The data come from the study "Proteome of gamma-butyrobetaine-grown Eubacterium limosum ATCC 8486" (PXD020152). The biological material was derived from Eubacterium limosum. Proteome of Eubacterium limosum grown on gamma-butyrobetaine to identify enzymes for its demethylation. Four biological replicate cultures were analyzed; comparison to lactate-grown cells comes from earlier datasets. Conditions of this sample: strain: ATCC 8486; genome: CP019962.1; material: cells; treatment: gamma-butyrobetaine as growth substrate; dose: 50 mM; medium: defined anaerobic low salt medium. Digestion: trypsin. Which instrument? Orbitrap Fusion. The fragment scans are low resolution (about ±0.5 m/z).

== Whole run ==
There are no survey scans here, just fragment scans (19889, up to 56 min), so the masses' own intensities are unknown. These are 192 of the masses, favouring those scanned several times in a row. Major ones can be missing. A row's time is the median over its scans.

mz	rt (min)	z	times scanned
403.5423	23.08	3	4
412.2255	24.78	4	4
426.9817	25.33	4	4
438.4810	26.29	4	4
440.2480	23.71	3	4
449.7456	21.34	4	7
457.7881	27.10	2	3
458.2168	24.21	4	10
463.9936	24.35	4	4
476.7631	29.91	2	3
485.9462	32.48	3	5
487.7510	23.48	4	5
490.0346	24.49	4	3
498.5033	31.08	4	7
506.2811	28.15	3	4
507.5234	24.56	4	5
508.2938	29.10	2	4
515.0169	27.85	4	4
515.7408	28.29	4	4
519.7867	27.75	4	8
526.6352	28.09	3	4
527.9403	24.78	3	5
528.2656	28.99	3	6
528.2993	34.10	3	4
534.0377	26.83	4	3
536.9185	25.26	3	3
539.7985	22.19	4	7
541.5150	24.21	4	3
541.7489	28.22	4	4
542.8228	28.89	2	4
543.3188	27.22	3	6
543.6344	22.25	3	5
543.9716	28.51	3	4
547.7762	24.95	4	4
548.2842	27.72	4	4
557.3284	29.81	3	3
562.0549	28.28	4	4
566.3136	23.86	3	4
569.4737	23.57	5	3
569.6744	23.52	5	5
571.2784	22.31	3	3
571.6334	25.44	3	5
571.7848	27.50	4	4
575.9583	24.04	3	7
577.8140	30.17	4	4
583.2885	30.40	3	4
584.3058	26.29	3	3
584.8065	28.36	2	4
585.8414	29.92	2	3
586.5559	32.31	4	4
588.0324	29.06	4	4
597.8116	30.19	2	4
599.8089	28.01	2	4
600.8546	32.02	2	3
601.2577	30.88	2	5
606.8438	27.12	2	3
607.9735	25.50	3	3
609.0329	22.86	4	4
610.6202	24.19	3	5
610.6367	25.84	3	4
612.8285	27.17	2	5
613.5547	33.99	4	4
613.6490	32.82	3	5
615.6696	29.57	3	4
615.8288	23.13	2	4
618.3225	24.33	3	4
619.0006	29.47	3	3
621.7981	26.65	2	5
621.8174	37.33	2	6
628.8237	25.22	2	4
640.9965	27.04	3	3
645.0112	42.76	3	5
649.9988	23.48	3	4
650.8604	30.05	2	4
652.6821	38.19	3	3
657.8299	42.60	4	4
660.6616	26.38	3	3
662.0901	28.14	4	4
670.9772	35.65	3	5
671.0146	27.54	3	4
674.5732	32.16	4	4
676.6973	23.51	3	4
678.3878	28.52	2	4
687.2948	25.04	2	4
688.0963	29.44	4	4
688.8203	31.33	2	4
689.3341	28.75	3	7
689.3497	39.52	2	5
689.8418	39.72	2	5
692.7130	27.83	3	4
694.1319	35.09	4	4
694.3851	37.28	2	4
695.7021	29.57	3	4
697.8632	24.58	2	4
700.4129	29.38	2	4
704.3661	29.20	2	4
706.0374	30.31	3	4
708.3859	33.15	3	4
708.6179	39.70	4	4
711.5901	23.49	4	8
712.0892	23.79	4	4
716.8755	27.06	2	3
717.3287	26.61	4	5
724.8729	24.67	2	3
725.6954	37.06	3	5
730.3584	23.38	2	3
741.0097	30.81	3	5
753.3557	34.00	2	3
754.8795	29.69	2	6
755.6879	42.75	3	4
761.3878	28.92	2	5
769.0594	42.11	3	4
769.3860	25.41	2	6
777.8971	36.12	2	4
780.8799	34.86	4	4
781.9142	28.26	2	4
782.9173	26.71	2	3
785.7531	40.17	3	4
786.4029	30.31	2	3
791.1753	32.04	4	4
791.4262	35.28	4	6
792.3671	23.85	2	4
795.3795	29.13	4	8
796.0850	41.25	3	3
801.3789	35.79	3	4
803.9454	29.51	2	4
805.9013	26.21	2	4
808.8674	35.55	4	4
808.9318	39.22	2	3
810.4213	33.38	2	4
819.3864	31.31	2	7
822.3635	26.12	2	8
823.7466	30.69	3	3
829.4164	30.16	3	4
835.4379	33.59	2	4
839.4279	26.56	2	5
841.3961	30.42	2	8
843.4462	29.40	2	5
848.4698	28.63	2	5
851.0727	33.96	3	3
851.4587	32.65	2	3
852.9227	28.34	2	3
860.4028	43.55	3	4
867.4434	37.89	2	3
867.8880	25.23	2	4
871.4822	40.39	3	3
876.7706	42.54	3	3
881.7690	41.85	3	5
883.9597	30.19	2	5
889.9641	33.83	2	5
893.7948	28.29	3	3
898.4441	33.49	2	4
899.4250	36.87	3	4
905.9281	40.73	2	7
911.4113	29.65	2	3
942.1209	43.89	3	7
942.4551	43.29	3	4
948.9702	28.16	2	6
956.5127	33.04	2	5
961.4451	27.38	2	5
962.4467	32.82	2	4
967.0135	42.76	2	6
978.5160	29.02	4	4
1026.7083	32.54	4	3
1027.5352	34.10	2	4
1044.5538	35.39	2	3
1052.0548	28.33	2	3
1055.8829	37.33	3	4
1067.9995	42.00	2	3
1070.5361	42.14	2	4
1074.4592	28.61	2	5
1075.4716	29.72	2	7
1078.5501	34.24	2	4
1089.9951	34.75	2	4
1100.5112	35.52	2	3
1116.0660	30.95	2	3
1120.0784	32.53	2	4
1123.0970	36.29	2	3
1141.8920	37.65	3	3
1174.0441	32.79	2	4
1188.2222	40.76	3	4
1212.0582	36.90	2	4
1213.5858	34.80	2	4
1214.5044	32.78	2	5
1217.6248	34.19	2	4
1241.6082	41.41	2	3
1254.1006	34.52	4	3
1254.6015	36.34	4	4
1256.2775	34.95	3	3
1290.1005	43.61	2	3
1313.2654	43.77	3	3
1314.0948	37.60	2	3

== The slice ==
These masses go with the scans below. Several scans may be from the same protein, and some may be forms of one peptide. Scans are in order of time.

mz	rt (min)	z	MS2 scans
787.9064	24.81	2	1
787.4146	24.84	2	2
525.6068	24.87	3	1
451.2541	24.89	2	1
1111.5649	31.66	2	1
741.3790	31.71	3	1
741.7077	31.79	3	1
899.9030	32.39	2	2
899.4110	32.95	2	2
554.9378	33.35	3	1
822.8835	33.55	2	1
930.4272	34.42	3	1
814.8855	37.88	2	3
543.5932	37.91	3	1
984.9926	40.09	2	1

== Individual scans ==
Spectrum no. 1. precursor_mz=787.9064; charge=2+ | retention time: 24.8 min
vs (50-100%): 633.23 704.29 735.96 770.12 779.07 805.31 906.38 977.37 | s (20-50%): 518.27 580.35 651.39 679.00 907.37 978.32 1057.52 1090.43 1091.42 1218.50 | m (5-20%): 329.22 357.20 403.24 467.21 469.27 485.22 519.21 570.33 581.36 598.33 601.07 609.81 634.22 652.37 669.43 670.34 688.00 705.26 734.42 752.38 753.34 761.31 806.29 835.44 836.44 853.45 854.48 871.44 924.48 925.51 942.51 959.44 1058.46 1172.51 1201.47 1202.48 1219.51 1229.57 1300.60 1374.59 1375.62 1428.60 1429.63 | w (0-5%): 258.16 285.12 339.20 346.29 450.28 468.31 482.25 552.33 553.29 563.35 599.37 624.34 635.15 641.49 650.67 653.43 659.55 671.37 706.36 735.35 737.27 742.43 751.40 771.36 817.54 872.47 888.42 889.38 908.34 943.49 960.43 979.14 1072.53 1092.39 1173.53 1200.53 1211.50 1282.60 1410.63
Potential peptides:
#1 TVGVQLATTADN[Deamidated]GAQK, 0.99
Matched peaks:
  906.38 y9
  977.37 y10
  779.07 parent-H2O²⁺
  704.29 y7
  633.23 y6
  805.31 y8
  1090.43 y11
  518.27 y5
  651.39 b7-H2O
  1218.50 y12
  907.37 y9+i
  580.35 b6-H2O
  978.32 y10+i
  1057.52 b11
  1091.42 y11+i
  679.00 y14-H2O²⁺
  853.45 b9-H2O
  1219.51 y12+i
  752.38 b8-H2O
  669.43 b7
  924.48 b10-H2O
  806.29 y8+i
  1374.59 y14
  705.26 y7+i
  634.22 y6+i
  688.00 y14²⁺
  598.33 b6
  403.24 y4 or y8²⁺
  942.51 b10
  1058.46 b11+i
  467.21 b5-H2O
  871.44 b9
  1428.60 b15
  357.20 b4
  519.21 y5+i
  1375.62 y14+i
  1229.57 b13
  485.22 b5
  670.34 b7+i
  959.44 y10-H2O
  570.33 a6
  1172.51 b12
  1429.63 b15+i
  609.81 y12²⁺
  888.42 y9-H2O
  346.29 y3
  742.43 a8
  943.49 b10+i
  1282.60 b14-H2O
  339.20 b4-H2O
  1211.50 b13-H2O
  872.47 b9+i
  1173.53 b12+i
  1200.53 y12-H2O
  1410.63 b15-H2O
  599.37 b6+i
  1072.53 y11-H2O

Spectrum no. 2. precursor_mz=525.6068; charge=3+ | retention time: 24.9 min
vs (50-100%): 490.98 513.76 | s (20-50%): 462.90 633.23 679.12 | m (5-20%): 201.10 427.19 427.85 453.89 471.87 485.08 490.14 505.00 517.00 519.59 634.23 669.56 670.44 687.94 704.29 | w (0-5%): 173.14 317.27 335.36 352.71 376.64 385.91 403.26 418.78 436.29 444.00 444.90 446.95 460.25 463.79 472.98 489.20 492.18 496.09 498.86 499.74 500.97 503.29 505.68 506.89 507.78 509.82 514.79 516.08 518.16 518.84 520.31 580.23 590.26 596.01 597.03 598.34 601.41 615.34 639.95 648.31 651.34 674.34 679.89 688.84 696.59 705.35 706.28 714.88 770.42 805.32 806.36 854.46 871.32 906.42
Same neutral mass as scan 1, in a different charge state and at about the same time. Recurring here: scan 1's y6, y7, y8 and y14²⁺.
Potential peptides:
#1 TVGVQLATTADN[Deamidated]GAQK, 0.95
Matched peaks:
  462.90 b10-H2O²⁺
  633.23 y6
  471.87 b10²⁺
  519.59 parent-H2O³⁺
  453.89 y9²⁺
  687.94 y14²⁺
  427.19 b9-H2O²⁺
  634.23 y6+i
  704.29 y7
  201.10 b2
  714.88 b15²⁺
  805.32 y8
  173.14 a2
  705.35 y7+i
  489.20 y10²⁺
  806.36 y8+i

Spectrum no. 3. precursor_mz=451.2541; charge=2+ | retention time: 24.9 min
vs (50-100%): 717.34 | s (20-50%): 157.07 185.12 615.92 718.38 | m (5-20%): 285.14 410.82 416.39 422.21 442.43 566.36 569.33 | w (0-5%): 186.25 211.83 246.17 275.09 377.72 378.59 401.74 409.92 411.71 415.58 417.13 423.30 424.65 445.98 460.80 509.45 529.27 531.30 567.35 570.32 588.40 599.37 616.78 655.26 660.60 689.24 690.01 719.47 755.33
Potential peptides:
#1 AIGEDLGVK, 0.99
Matched peaks:
  717.34 y7
  718.38 y7+i
  157.07 a2
  185.12 b2
  416.39 y4
  442.43 parent-H2O²⁺
  285.14 y3-H2O
  531.30 y5
  755.33 b8
  246.17 y2

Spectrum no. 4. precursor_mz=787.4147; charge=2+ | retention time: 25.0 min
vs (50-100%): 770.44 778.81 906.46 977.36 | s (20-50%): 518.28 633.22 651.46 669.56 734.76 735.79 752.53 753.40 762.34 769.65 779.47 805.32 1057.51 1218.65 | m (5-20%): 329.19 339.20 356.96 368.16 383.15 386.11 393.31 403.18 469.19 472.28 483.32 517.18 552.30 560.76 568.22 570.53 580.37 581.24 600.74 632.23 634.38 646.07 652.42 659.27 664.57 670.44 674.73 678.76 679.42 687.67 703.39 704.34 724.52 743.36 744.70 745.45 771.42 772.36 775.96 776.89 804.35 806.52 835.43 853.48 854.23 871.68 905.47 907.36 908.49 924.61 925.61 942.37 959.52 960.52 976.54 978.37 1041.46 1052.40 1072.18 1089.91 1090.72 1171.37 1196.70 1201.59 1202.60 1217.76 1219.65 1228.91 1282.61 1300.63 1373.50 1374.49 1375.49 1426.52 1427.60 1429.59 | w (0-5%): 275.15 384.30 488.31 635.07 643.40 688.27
Compared with scan 1, the neutral mass is about 0.98 Da lighter. The peaks in common include that scan's b7, b9, b10, b11 and y14²⁺.
Potential peptides:
#1 TVGVQLATTADNGAQK, 0.99
Matched peaks:
  770.44 b8
  778.81 parent-H2O²⁺
  669.56 b7
  752.53 b8-H2O
  1057.51 b11
  651.46 b7-H2O
  580.37 b6-H2O
  703.39 y7
  771.42 b8+i
  924.61 b10-H2O
  687.67 y14²⁺
  517.18 y5
  632.23 y6
  905.47 y9
  853.48 b9-H2O
  704.34 y7+i
  1217.76 y12
  976.54 y10
  925.61 b10-H2O+i
  959.52 y10-NH3
  570.53 a6
  804.35 y8
  871.68 b9
  339.20 b4-H2O
  1373.50 y14
  403.18 y4
  1282.61 b14-NH3
  1427.60 b15
  670.44 b7+i
  942.37 b10
  275.15 y2

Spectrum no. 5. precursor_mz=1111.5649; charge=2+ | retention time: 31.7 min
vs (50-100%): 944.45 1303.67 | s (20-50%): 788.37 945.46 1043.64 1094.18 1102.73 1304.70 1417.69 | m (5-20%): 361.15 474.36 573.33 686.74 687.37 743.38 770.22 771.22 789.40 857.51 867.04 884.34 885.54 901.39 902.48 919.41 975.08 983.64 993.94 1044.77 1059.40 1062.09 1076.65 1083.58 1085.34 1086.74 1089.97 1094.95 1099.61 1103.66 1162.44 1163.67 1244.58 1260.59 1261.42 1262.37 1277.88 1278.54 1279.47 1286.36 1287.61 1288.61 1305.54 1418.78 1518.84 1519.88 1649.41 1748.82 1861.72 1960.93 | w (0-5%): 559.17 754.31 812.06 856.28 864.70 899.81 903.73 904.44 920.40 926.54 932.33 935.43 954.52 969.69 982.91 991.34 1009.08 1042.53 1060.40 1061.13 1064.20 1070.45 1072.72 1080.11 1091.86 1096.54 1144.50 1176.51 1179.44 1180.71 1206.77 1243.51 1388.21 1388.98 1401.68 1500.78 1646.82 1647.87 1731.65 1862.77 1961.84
Potential peptides:
#1 QEGFNQTNPYVSNGIVIVSR, 0.99
Matched peaks:
  1303.67 y12
  944.45 y9
  1304.70 y12+i
  1417.69 y13
  1102.73 parent-H2O²⁺
  1043.64 y10
  945.46 y9+i
  788.37 b7-NH3
  1418.78 y13+i
  857.51 y8
  573.33 y5
  1261.42 b11-NH3
  1278.54 b11
  902.48 b8-NH3
  743.38 y7
  1279.47 b11+i
  1518.84 y14
  1519.88 y14+i
  919.41 b8
  474.36 y4
  789.40 b7-NH3+i
  1960.93 b18
  901.39 b8-H2O
  1044.77 y10+i
  1162.44 b10-NH3
  1748.82 b16
  361.15 y3
  687.37 b6-NH3
  1260.59 b11-H2O
  559.17 b5-NH3
  920.40 b8+i
  1179.44 b10
  926.54 y9-H2O
  1206.77 y11
  1961.84 b18+i
  954.52 y17²⁺
  1500.78 y14-H2O
  1646.82 y15

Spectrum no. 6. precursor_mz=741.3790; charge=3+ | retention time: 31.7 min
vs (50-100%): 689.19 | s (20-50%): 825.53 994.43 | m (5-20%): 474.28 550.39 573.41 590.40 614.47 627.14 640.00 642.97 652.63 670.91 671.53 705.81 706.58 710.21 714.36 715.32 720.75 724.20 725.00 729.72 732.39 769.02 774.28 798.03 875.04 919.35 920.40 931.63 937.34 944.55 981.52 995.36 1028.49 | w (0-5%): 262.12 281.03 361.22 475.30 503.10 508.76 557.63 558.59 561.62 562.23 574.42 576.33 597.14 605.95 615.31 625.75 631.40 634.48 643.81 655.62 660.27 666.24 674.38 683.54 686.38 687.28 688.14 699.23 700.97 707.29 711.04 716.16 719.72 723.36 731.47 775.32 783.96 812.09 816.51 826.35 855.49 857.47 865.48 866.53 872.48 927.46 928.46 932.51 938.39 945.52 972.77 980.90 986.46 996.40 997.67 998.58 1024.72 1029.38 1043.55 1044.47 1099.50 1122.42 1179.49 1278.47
The same neutral mass as scan 5, at another charge and at about the same time. Recurring here: that scan's b10, b11, y3, y4, y5, y8, y9 and y10.
Potential peptides:
#1 QEGFNQTNPYVSNGIVIVSR, 0.90
Matched peaks:
  825.53 b15²⁺
  573.41 y5
  640.00 b11²⁺
  652.63 y12²⁺
  919.35 b8
  931.63 b17²⁺
  875.04 b16²⁺
  474.28 y4
  769.02 b14²⁺
  944.55 y9
  590.40 b10²⁺
  920.40 b8+i
  574.42 y5+i
  361.22 y3
  945.52 y9+i
  262.12 y2
  576.33 b5
  1278.47 b11
  857.47 y8
  1043.55 y10
  1179.49 b10
  1044.47 y10+i
  475.30 y4+i

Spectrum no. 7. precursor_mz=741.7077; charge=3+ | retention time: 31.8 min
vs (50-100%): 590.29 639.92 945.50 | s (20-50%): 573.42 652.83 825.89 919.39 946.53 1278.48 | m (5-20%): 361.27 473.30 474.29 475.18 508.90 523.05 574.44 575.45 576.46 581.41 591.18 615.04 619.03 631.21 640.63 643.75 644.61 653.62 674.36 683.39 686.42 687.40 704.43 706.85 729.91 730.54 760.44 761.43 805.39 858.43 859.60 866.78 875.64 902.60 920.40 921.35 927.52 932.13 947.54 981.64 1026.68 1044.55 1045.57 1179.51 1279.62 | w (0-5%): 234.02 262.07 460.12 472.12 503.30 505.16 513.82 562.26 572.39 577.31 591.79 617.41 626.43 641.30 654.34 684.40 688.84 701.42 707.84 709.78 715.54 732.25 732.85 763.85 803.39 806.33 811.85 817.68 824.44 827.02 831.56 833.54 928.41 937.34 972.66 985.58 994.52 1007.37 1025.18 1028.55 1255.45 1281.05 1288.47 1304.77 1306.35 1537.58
Against scan 5, the neutral mass is about 0.99 Da heavier. The peaks in common include that scan's b8, b10, b11, y3, y4 and y5.
Potential peptides:
#1 QEGFNQTNPYVSN[Deamidated]GIVIVSR, 0.98
Matched peaks:
  639.92 b11²⁺
  590.29 b10²⁺
  945.50 y9
  652.83 y12²⁺
  573.42 y5
  919.39 b8
  946.53 y9+i
  825.89 b15²⁺
  1278.48 b11
  932.13 b17²⁺
  474.29 y4
  683.39 b12²⁺
  858.43 y8
  1044.55 y10
  920.40 b8+i
  473.30 y9²⁺
  875.64 b16²⁺
  508.90 b9²⁺
  686.42 y6
  1179.51 b10
  674.36 b12-H2O²⁺
  361.27 y3
  1045.57 y10+i
  927.52 y9-H2O
  859.60 y8+i
  574.44 y5+i
  805.39 b7
  523.05 y10²⁺
  981.64 b18²⁺
  687.40 y6+i
  1279.62 b11+i
  475.18 y4+i
  1304.77 y12
  262.07 y2
  806.33 b7+i
  824.44 y15²⁺
  709.78 y13²⁺
  928.41 y9-H2O+i
  1537.58 b14

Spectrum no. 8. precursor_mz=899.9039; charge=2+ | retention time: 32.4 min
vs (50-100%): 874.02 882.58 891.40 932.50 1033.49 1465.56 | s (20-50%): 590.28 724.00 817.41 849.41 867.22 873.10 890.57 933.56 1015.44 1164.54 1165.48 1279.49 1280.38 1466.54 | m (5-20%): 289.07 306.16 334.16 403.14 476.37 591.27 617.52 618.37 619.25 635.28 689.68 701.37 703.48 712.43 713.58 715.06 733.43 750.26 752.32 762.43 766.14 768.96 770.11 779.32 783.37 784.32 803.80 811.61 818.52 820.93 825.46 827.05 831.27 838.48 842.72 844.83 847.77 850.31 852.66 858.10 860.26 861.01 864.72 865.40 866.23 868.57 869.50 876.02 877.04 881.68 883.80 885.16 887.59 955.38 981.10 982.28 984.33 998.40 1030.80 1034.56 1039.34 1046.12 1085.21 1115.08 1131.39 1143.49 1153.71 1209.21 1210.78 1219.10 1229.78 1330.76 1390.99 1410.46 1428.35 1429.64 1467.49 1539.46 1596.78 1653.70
Potential peptides:
#1 WFGEDMTN[Deamidated]NINSEIK, 0.85
#2 WFGEDMTNN[Deamidated]INSEIK, 0.10
Matched peaks (top candidate):
  932.50 y8
  1465.56 y13
  1033.49 y9
  1164.54 y10
  890.57 parent-H2O²⁺
  1466.54 y13+i
  933.56 y8+i
  817.41 y7
  1015.44 y9-H2O
  1279.49 y11
  867.22 b7
  590.28 y5
  1165.48 y10+i
  849.41 b7-H2O
  1034.56 y9+i
  982.28 b8
  703.48 y6
  635.28 b5
  306.16 a2
  476.37 y4
  1539.46 b13
  733.43 y13²⁺
  850.31 b7-H2O+i
  334.16 b2
  818.52 y7+i
  1410.46 b12
  766.14 b6

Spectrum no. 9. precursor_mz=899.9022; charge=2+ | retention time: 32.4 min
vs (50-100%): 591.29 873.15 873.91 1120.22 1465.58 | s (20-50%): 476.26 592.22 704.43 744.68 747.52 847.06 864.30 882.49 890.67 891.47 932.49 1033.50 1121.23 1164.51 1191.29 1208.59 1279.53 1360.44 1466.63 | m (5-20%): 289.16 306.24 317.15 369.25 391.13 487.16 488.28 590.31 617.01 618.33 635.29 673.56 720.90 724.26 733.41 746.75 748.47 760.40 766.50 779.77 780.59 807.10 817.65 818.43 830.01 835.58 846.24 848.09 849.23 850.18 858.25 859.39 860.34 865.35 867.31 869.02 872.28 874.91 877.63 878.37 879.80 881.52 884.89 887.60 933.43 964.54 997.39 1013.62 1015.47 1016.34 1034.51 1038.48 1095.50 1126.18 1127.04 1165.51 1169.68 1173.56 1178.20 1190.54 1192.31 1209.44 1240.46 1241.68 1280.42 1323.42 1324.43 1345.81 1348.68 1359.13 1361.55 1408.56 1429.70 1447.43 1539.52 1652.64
Same precursor as scan 8 and at about the same time. A modification may sit on another residue here, which would move the fragments between the two sites. The peaks in common include that scan's b13, y4, y8, y9, y10, y11, y13 and y13²⁺.
Potential peptides:
#1 WFGEDMTNNIN[Deamidated]SEIK, 0.98
Matched peaks:
  591.29 y5
  1465.58 y13
  890.67 parent-H2O²⁺
  1033.50 y9
  1208.59 b10
  932.49 y8
  1466.63 y13+i
  1164.51 y10
  1279.53 y11
  476.26 y4
  704.43 y6
  592.22 y5+i
  1209.44 b10+i
  1323.42 b11
  933.43 y8+i
  1165.51 y10+i
  849.23 b7-H2O
  1324.43 b11+i
  635.29 b5
  1280.42 y11+i
  1095.50 b9
  306.24 a2
  1408.56 y12
  1015.47 y9-H2O
  733.41 y13²⁺
  1034.51 y9+i
  1539.52 b13
  818.43 y7
  867.31 b7
  807.10 y14²⁺
  391.13 b3
  1190.54 b10-H2O
  1652.64 b14
  317.15 b2-NH3

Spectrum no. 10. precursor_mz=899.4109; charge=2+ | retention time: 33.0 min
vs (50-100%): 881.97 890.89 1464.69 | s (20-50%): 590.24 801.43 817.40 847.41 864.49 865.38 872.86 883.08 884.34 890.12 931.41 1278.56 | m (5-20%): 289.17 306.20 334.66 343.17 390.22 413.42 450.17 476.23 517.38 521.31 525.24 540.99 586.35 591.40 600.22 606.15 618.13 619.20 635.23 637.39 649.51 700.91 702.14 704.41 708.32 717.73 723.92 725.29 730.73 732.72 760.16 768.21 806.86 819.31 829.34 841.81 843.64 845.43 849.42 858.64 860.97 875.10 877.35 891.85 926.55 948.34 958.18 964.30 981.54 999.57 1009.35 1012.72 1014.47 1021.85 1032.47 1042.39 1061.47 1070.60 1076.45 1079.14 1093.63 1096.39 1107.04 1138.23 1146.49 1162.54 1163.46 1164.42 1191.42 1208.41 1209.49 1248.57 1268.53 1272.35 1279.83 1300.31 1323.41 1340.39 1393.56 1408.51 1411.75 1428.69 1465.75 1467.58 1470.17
Against scan 9, the neutral mass is about 0.98 Da lighter. The peaks in common include that scan's b5, b10 and y4.
Potential peptides:
#1 WFGEDMTNNINSEIK, 0.99
Matched peaks:
  1464.69 y13
  931.41 y8
  590.24 y5
  1278.56 y11
  817.40 y7
  704.41 y12²⁺
  1191.42 b10-NH3
  1146.49 y10-NH3
  1032.47 y9
  1465.75 y13+i
  1208.41 b10
  591.40 y5+i
  1209.49 b10+i
  1163.46 y10
  476.23 y4
  306.20 a2
  964.30 b8-NH3
  732.72 y13²⁺
  635.23 b5
  1014.47 y9-H2O

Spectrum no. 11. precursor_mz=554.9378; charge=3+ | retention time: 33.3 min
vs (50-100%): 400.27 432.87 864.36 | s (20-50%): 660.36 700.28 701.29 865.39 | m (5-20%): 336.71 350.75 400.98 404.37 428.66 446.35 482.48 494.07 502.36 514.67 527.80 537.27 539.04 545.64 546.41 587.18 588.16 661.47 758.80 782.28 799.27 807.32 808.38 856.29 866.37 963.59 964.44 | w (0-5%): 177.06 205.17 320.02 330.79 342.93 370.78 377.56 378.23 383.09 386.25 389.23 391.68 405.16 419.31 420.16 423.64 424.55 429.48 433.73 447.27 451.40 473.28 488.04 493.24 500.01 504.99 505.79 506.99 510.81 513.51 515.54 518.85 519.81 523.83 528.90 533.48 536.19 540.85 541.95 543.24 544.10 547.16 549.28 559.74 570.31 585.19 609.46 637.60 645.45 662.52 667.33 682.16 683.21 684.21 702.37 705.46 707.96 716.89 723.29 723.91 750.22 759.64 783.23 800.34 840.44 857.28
Potential peptides:
#1 DDQNNLVGFDVDLAK, 0.99
Matched peaks:
  864.36 y8
  400.27 b7²⁺
  432.87 y8²⁺
  700.28 b6
  865.39 y8+i
  701.29 b6+i
  660.36 y6
  502.36 b9²⁺
  404.37 y7²⁺
  587.18 b5
  350.75 b6²⁺
  482.48 y9²⁺
  428.66 b8²⁺
  799.27 b7
  539.04 y10²⁺
  963.59 y9
  807.32 y7
  964.44 y9+i
  446.35 y4
  661.47 y6+i
  588.16 b5+i
  856.29 b8
  800.34 b7+i
  857.28 b8+i
  716.89 y13²⁺
  447.27 y4+i

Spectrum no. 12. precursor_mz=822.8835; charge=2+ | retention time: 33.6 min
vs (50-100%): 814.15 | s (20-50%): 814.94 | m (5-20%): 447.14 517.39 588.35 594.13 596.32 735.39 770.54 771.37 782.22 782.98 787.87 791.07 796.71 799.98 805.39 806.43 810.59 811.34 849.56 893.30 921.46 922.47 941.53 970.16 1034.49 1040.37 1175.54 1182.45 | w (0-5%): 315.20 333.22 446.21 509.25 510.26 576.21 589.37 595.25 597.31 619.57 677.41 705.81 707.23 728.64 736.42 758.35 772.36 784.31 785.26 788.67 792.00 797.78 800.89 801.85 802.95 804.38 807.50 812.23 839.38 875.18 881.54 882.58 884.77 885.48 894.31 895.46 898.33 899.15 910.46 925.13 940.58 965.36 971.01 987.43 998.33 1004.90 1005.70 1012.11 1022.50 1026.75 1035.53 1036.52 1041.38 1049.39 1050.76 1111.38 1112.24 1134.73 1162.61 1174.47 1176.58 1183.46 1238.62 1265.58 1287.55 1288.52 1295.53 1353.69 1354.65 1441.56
Potential peptides:
#1 QYDGM[Oxidation]LDAFAALEGK, 0.99
Matched peaks:
  814.15 parent-H2O²⁺
  594.13 b5-NH3
  921.46 y9
  806.43 y8
  1034.49 y10
  893.30 b8-NH3
  517.39 y5
  735.39 y7
  588.35 y6
  1182.45 b11-NH3
  811.34 a7
  1040.37 b9-NH3
  447.14 b4-NH3
  922.47 y9+i
  910.46 b8
  807.50 y8+i
  1353.69 y13
  1354.65 y13+i
  333.22 y3
  1035.53 y10+i
  1111.38 b10-NH3
  595.25 b5-NH3+i
  894.31 b8-NH3+i
  589.37 y6+i
  707.23 b6-NH3
  736.42 y7+i
  1183.46 b11-NH3+i
  1295.53 b12-NH3
  1041.38 b9-NH3+i

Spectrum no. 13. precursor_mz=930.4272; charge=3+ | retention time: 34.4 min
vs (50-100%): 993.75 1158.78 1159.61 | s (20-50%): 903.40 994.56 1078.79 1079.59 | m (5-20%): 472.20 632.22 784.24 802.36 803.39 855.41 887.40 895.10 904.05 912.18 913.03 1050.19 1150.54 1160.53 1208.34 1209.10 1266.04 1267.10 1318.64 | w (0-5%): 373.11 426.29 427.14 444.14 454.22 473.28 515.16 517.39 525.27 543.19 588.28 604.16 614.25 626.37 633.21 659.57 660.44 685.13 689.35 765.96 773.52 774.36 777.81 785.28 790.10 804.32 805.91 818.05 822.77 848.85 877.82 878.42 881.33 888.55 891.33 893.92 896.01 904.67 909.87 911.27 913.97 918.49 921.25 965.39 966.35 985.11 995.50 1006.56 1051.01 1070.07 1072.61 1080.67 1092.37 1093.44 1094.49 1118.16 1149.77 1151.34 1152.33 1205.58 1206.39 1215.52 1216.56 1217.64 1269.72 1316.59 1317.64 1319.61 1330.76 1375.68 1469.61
Potential peptides: not identified

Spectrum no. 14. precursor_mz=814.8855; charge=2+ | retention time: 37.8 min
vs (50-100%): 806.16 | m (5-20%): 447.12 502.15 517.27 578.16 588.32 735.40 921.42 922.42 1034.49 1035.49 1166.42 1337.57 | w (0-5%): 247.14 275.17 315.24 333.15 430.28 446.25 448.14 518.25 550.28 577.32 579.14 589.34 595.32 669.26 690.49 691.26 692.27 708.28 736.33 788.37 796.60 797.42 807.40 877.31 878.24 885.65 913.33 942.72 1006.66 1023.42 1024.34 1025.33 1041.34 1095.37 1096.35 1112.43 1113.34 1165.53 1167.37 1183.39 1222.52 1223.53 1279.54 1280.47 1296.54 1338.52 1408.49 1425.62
Against scan 12, this peptide measures about 16.00 Da lighter. Shared peaks include that scan's y3, y5, y6, y7, y9 and y10. Moved by the same mass: that scan's y13 to 1337.57.
Potential peptides:
#1 QYDGMLDAFAALEGK, 0.99
Matched peaks:
  806.16 parent-H2O²⁺
  921.42 y9
  1034.49 y10
  578.16 b5-NH3
  588.32 y6
  735.40 y7
  1035.49 y10+i
  447.12 b4-NH3
  1337.57 y13
  517.27 y5
  922.42 y9+i
  1166.42 b11-NH3
  691.26 b6-NH3
  446.25 y4
  877.31 b8-NH3
  1222.52 y12
  1024.34 b9-NH3
  1095.37 b10-NH3
  1338.52 y13+i
  333.15 y3
  1279.54 b12-NH3
  589.34 y6+i
  579.14 b5-NH3+i
  736.33 y7+i
  788.37 y8-H2O
  315.24 y3-H2O
  692.27 b6-NH3+i
  1223.53 y12+i
  518.25 y5+i
  1167.37 b11-NH3+i
  1425.62 b13
  1296.54 b12
  878.24 b8-NH3+i
  1112.43 b10
  1096.35 b10-NH3+i
  448.14 b4-NH3+i
  1025.33 b9-NH3+i
  1280.47 b12-NH3+i
  1113.34 b10+i

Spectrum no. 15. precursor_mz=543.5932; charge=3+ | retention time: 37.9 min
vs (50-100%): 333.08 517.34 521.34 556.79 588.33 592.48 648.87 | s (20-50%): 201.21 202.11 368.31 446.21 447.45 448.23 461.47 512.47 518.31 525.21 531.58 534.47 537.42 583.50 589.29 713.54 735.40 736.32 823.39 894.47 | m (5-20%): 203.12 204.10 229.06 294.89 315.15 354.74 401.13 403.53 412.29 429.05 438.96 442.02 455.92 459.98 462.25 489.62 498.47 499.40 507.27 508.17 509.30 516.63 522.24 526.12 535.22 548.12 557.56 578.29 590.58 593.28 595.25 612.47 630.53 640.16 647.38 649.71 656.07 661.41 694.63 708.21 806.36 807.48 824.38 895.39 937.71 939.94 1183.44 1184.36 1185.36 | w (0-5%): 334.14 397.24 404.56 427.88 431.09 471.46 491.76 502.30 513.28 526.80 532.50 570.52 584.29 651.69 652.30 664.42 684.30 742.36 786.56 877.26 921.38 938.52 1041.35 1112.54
The same neutral mass as scan 14, at another charge and at about the same time. Recurring here: that scan's b10, y3, y4, y5, y6, y7 and y9.
Potential peptides:
#1 QYDGMLDAFAALEGK, 0.99
Matched peaks:
  521.34 b9²⁺
  648.87 b12²⁺
  592.48 b11²⁺
  517.34 y5
  556.79 b10²⁺
  588.33 y6
  333.08 y3
  735.40 y7
  447.45 b8²⁺
  446.21 y4
  713.54 b13²⁺
  894.47 b8
  368.31 y7²⁺
  823.39 b7
  583.50 y11²⁺ or b11-H2O²⁺
  589.29 y6+i
  518.31 y5+i
  736.32 y7+i
  461.47 y9²⁺
  895.39 b8+i
  204.10 y2
  412.29 b7²⁺
  806.36 y8
  595.25 b5
  824.38 b7+i
  1183.44 b11
  315.15 y3-H2O
  1184.36 b11+i
  708.21 b6
  807.48 y8+i
  1041.35 b9
  1112.54 b10
  921.38 y9

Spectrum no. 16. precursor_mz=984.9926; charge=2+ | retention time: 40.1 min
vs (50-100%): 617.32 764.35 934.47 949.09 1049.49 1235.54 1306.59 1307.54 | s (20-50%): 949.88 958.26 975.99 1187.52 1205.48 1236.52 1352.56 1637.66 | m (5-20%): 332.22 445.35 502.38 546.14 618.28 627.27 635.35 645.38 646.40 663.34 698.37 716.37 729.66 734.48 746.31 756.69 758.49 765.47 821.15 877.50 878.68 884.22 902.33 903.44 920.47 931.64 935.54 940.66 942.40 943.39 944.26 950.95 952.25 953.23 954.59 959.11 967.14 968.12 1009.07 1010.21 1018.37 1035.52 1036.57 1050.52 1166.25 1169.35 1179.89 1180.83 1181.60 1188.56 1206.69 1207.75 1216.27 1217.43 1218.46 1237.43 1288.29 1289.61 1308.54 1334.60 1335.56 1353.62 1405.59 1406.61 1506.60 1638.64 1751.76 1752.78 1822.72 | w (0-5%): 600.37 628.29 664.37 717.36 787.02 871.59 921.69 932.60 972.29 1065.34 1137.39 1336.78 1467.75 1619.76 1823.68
Potential peptides:
#1 VDFTTVAWDGIFN[Deamidated]GLNAK, 0.99
Matched peaks:
  1306.59 y12
  1235.54 y11
  1307.54 y12+i
  1049.49 y10
  764.35 y7
  934.47 y9
  617.32 y6
  1236.52 y11+i
  1187.52 b11-H2O
  1352.56 b12
  1205.48 b11
  1637.66 b15
  975.99 parent-H2O²⁺
  645.38 b6-H2O
  1050.52 y10+i
  716.37 b7-H2O
  1334.60 b12-H2O
  1035.52 b9
  902.33 b8-H2O
  663.34 b6
  920.47 b8
  765.47 y7+i
  1405.59 y13
  734.48 b7
  1638.64 b15+i
  903.44 b8-H2O+i
  1188.56 b11-H2O+i
  877.50 y8
  1353.62 b12+i
  546.14 b5-H2O
  635.35 a6
  1822.72 b17
  1506.60 b14-H2O
  646.40 b6-H2O+i
  1289.61 y12-NH3
  502.38 y5
  1218.46 y11-NH3
  746.31 y7-H2O
  332.22 y3
  1752.78 b16+i
  1335.56 b12-H2O+i
  1751.76 b16
  878.68 y8+i
  1036.57 b9+i
  1018.37 b9-NH3
  717.36 b7-H2O+i
  1619.76 b15-H2O
  1823.68 b17+i
  664.37 b6+i
  1467.75 b13

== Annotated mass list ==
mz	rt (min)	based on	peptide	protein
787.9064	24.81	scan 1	TVGVQLATTADN[Deamidated]GAQK	Amino acid ABC transporter substrate-binding protein (A0AAC9W486)
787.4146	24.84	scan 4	TVGVQLATTADNGAQK	Amino acid ABC transporter substrate-binding protein (A0AAC9W486)
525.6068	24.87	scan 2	TVGVQLATTADN[Deamidated]GAQK	Amino acid ABC transporter substrate-binding protein (A0AAC9W486)
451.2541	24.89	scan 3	AIGEDLGVK	Amino acid ABC transporter substrate-binding protein (A0AAC9W486)
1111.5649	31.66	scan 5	QEGFNQTNPYVSNGIVIVSR	Amino acid ABC transporter substrate-binding protein (A0AAC9W486)
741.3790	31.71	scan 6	QEGFNQTNPYVSNGIVIVSR	Amino acid ABC transporter substrate-binding protein (A0AAC9W486)
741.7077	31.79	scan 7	QEGFNQTNPYVSN[Deamidated]GIVIVSR	Amino acid ABC transporter substrate-binding protein (A0AAC9W486)
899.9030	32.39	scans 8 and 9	WFGEDMTNNIN[Deamidated]SEIK	Amino acid ABC transporter substrate-binding protein (A0AAC9W486)
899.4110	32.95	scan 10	WFGEDMTNNINSEIK	Amino acid ABC transporter substrate-binding protein (A0AAC9W486)
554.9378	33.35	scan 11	DDQNNLVGFDVDLAK	Amino acid ABC transporter substrate-binding protein (A0AAC9W486)
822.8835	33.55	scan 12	QYDGM[Oxidation]LDAFAALEGK	Amino acid ABC transporter substrate-binding protein (A0AAC9W486)
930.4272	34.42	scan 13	not assigned	-
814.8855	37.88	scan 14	QYDGMLDAFAALEGK	Amino acid ABC transporter substrate-binding protein (A0AAC9W486)
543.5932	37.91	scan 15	QYDGMLDAFAALEGK	Amino acid ABC transporter substrate-binding protein (A0AAC9W486)
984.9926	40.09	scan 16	VDFTTVAWDGIFN[Deamidated]GLNAK	Amino acid ABC transporter substrate-binding protein (A0AAC9W486)

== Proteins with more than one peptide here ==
- Scans 1, 2, 3, 4, 5, 6, 7, 8, 9, 10, 11, 12, 14, 15 and 16: 7 peptides of Amino acid ABC transporter substrate-binding protein (B2M23_15630, A0AAC9W486). These scans cover residues 58-99, 115-134, 150-165, 178-192 and 262-276 of its 279 residues.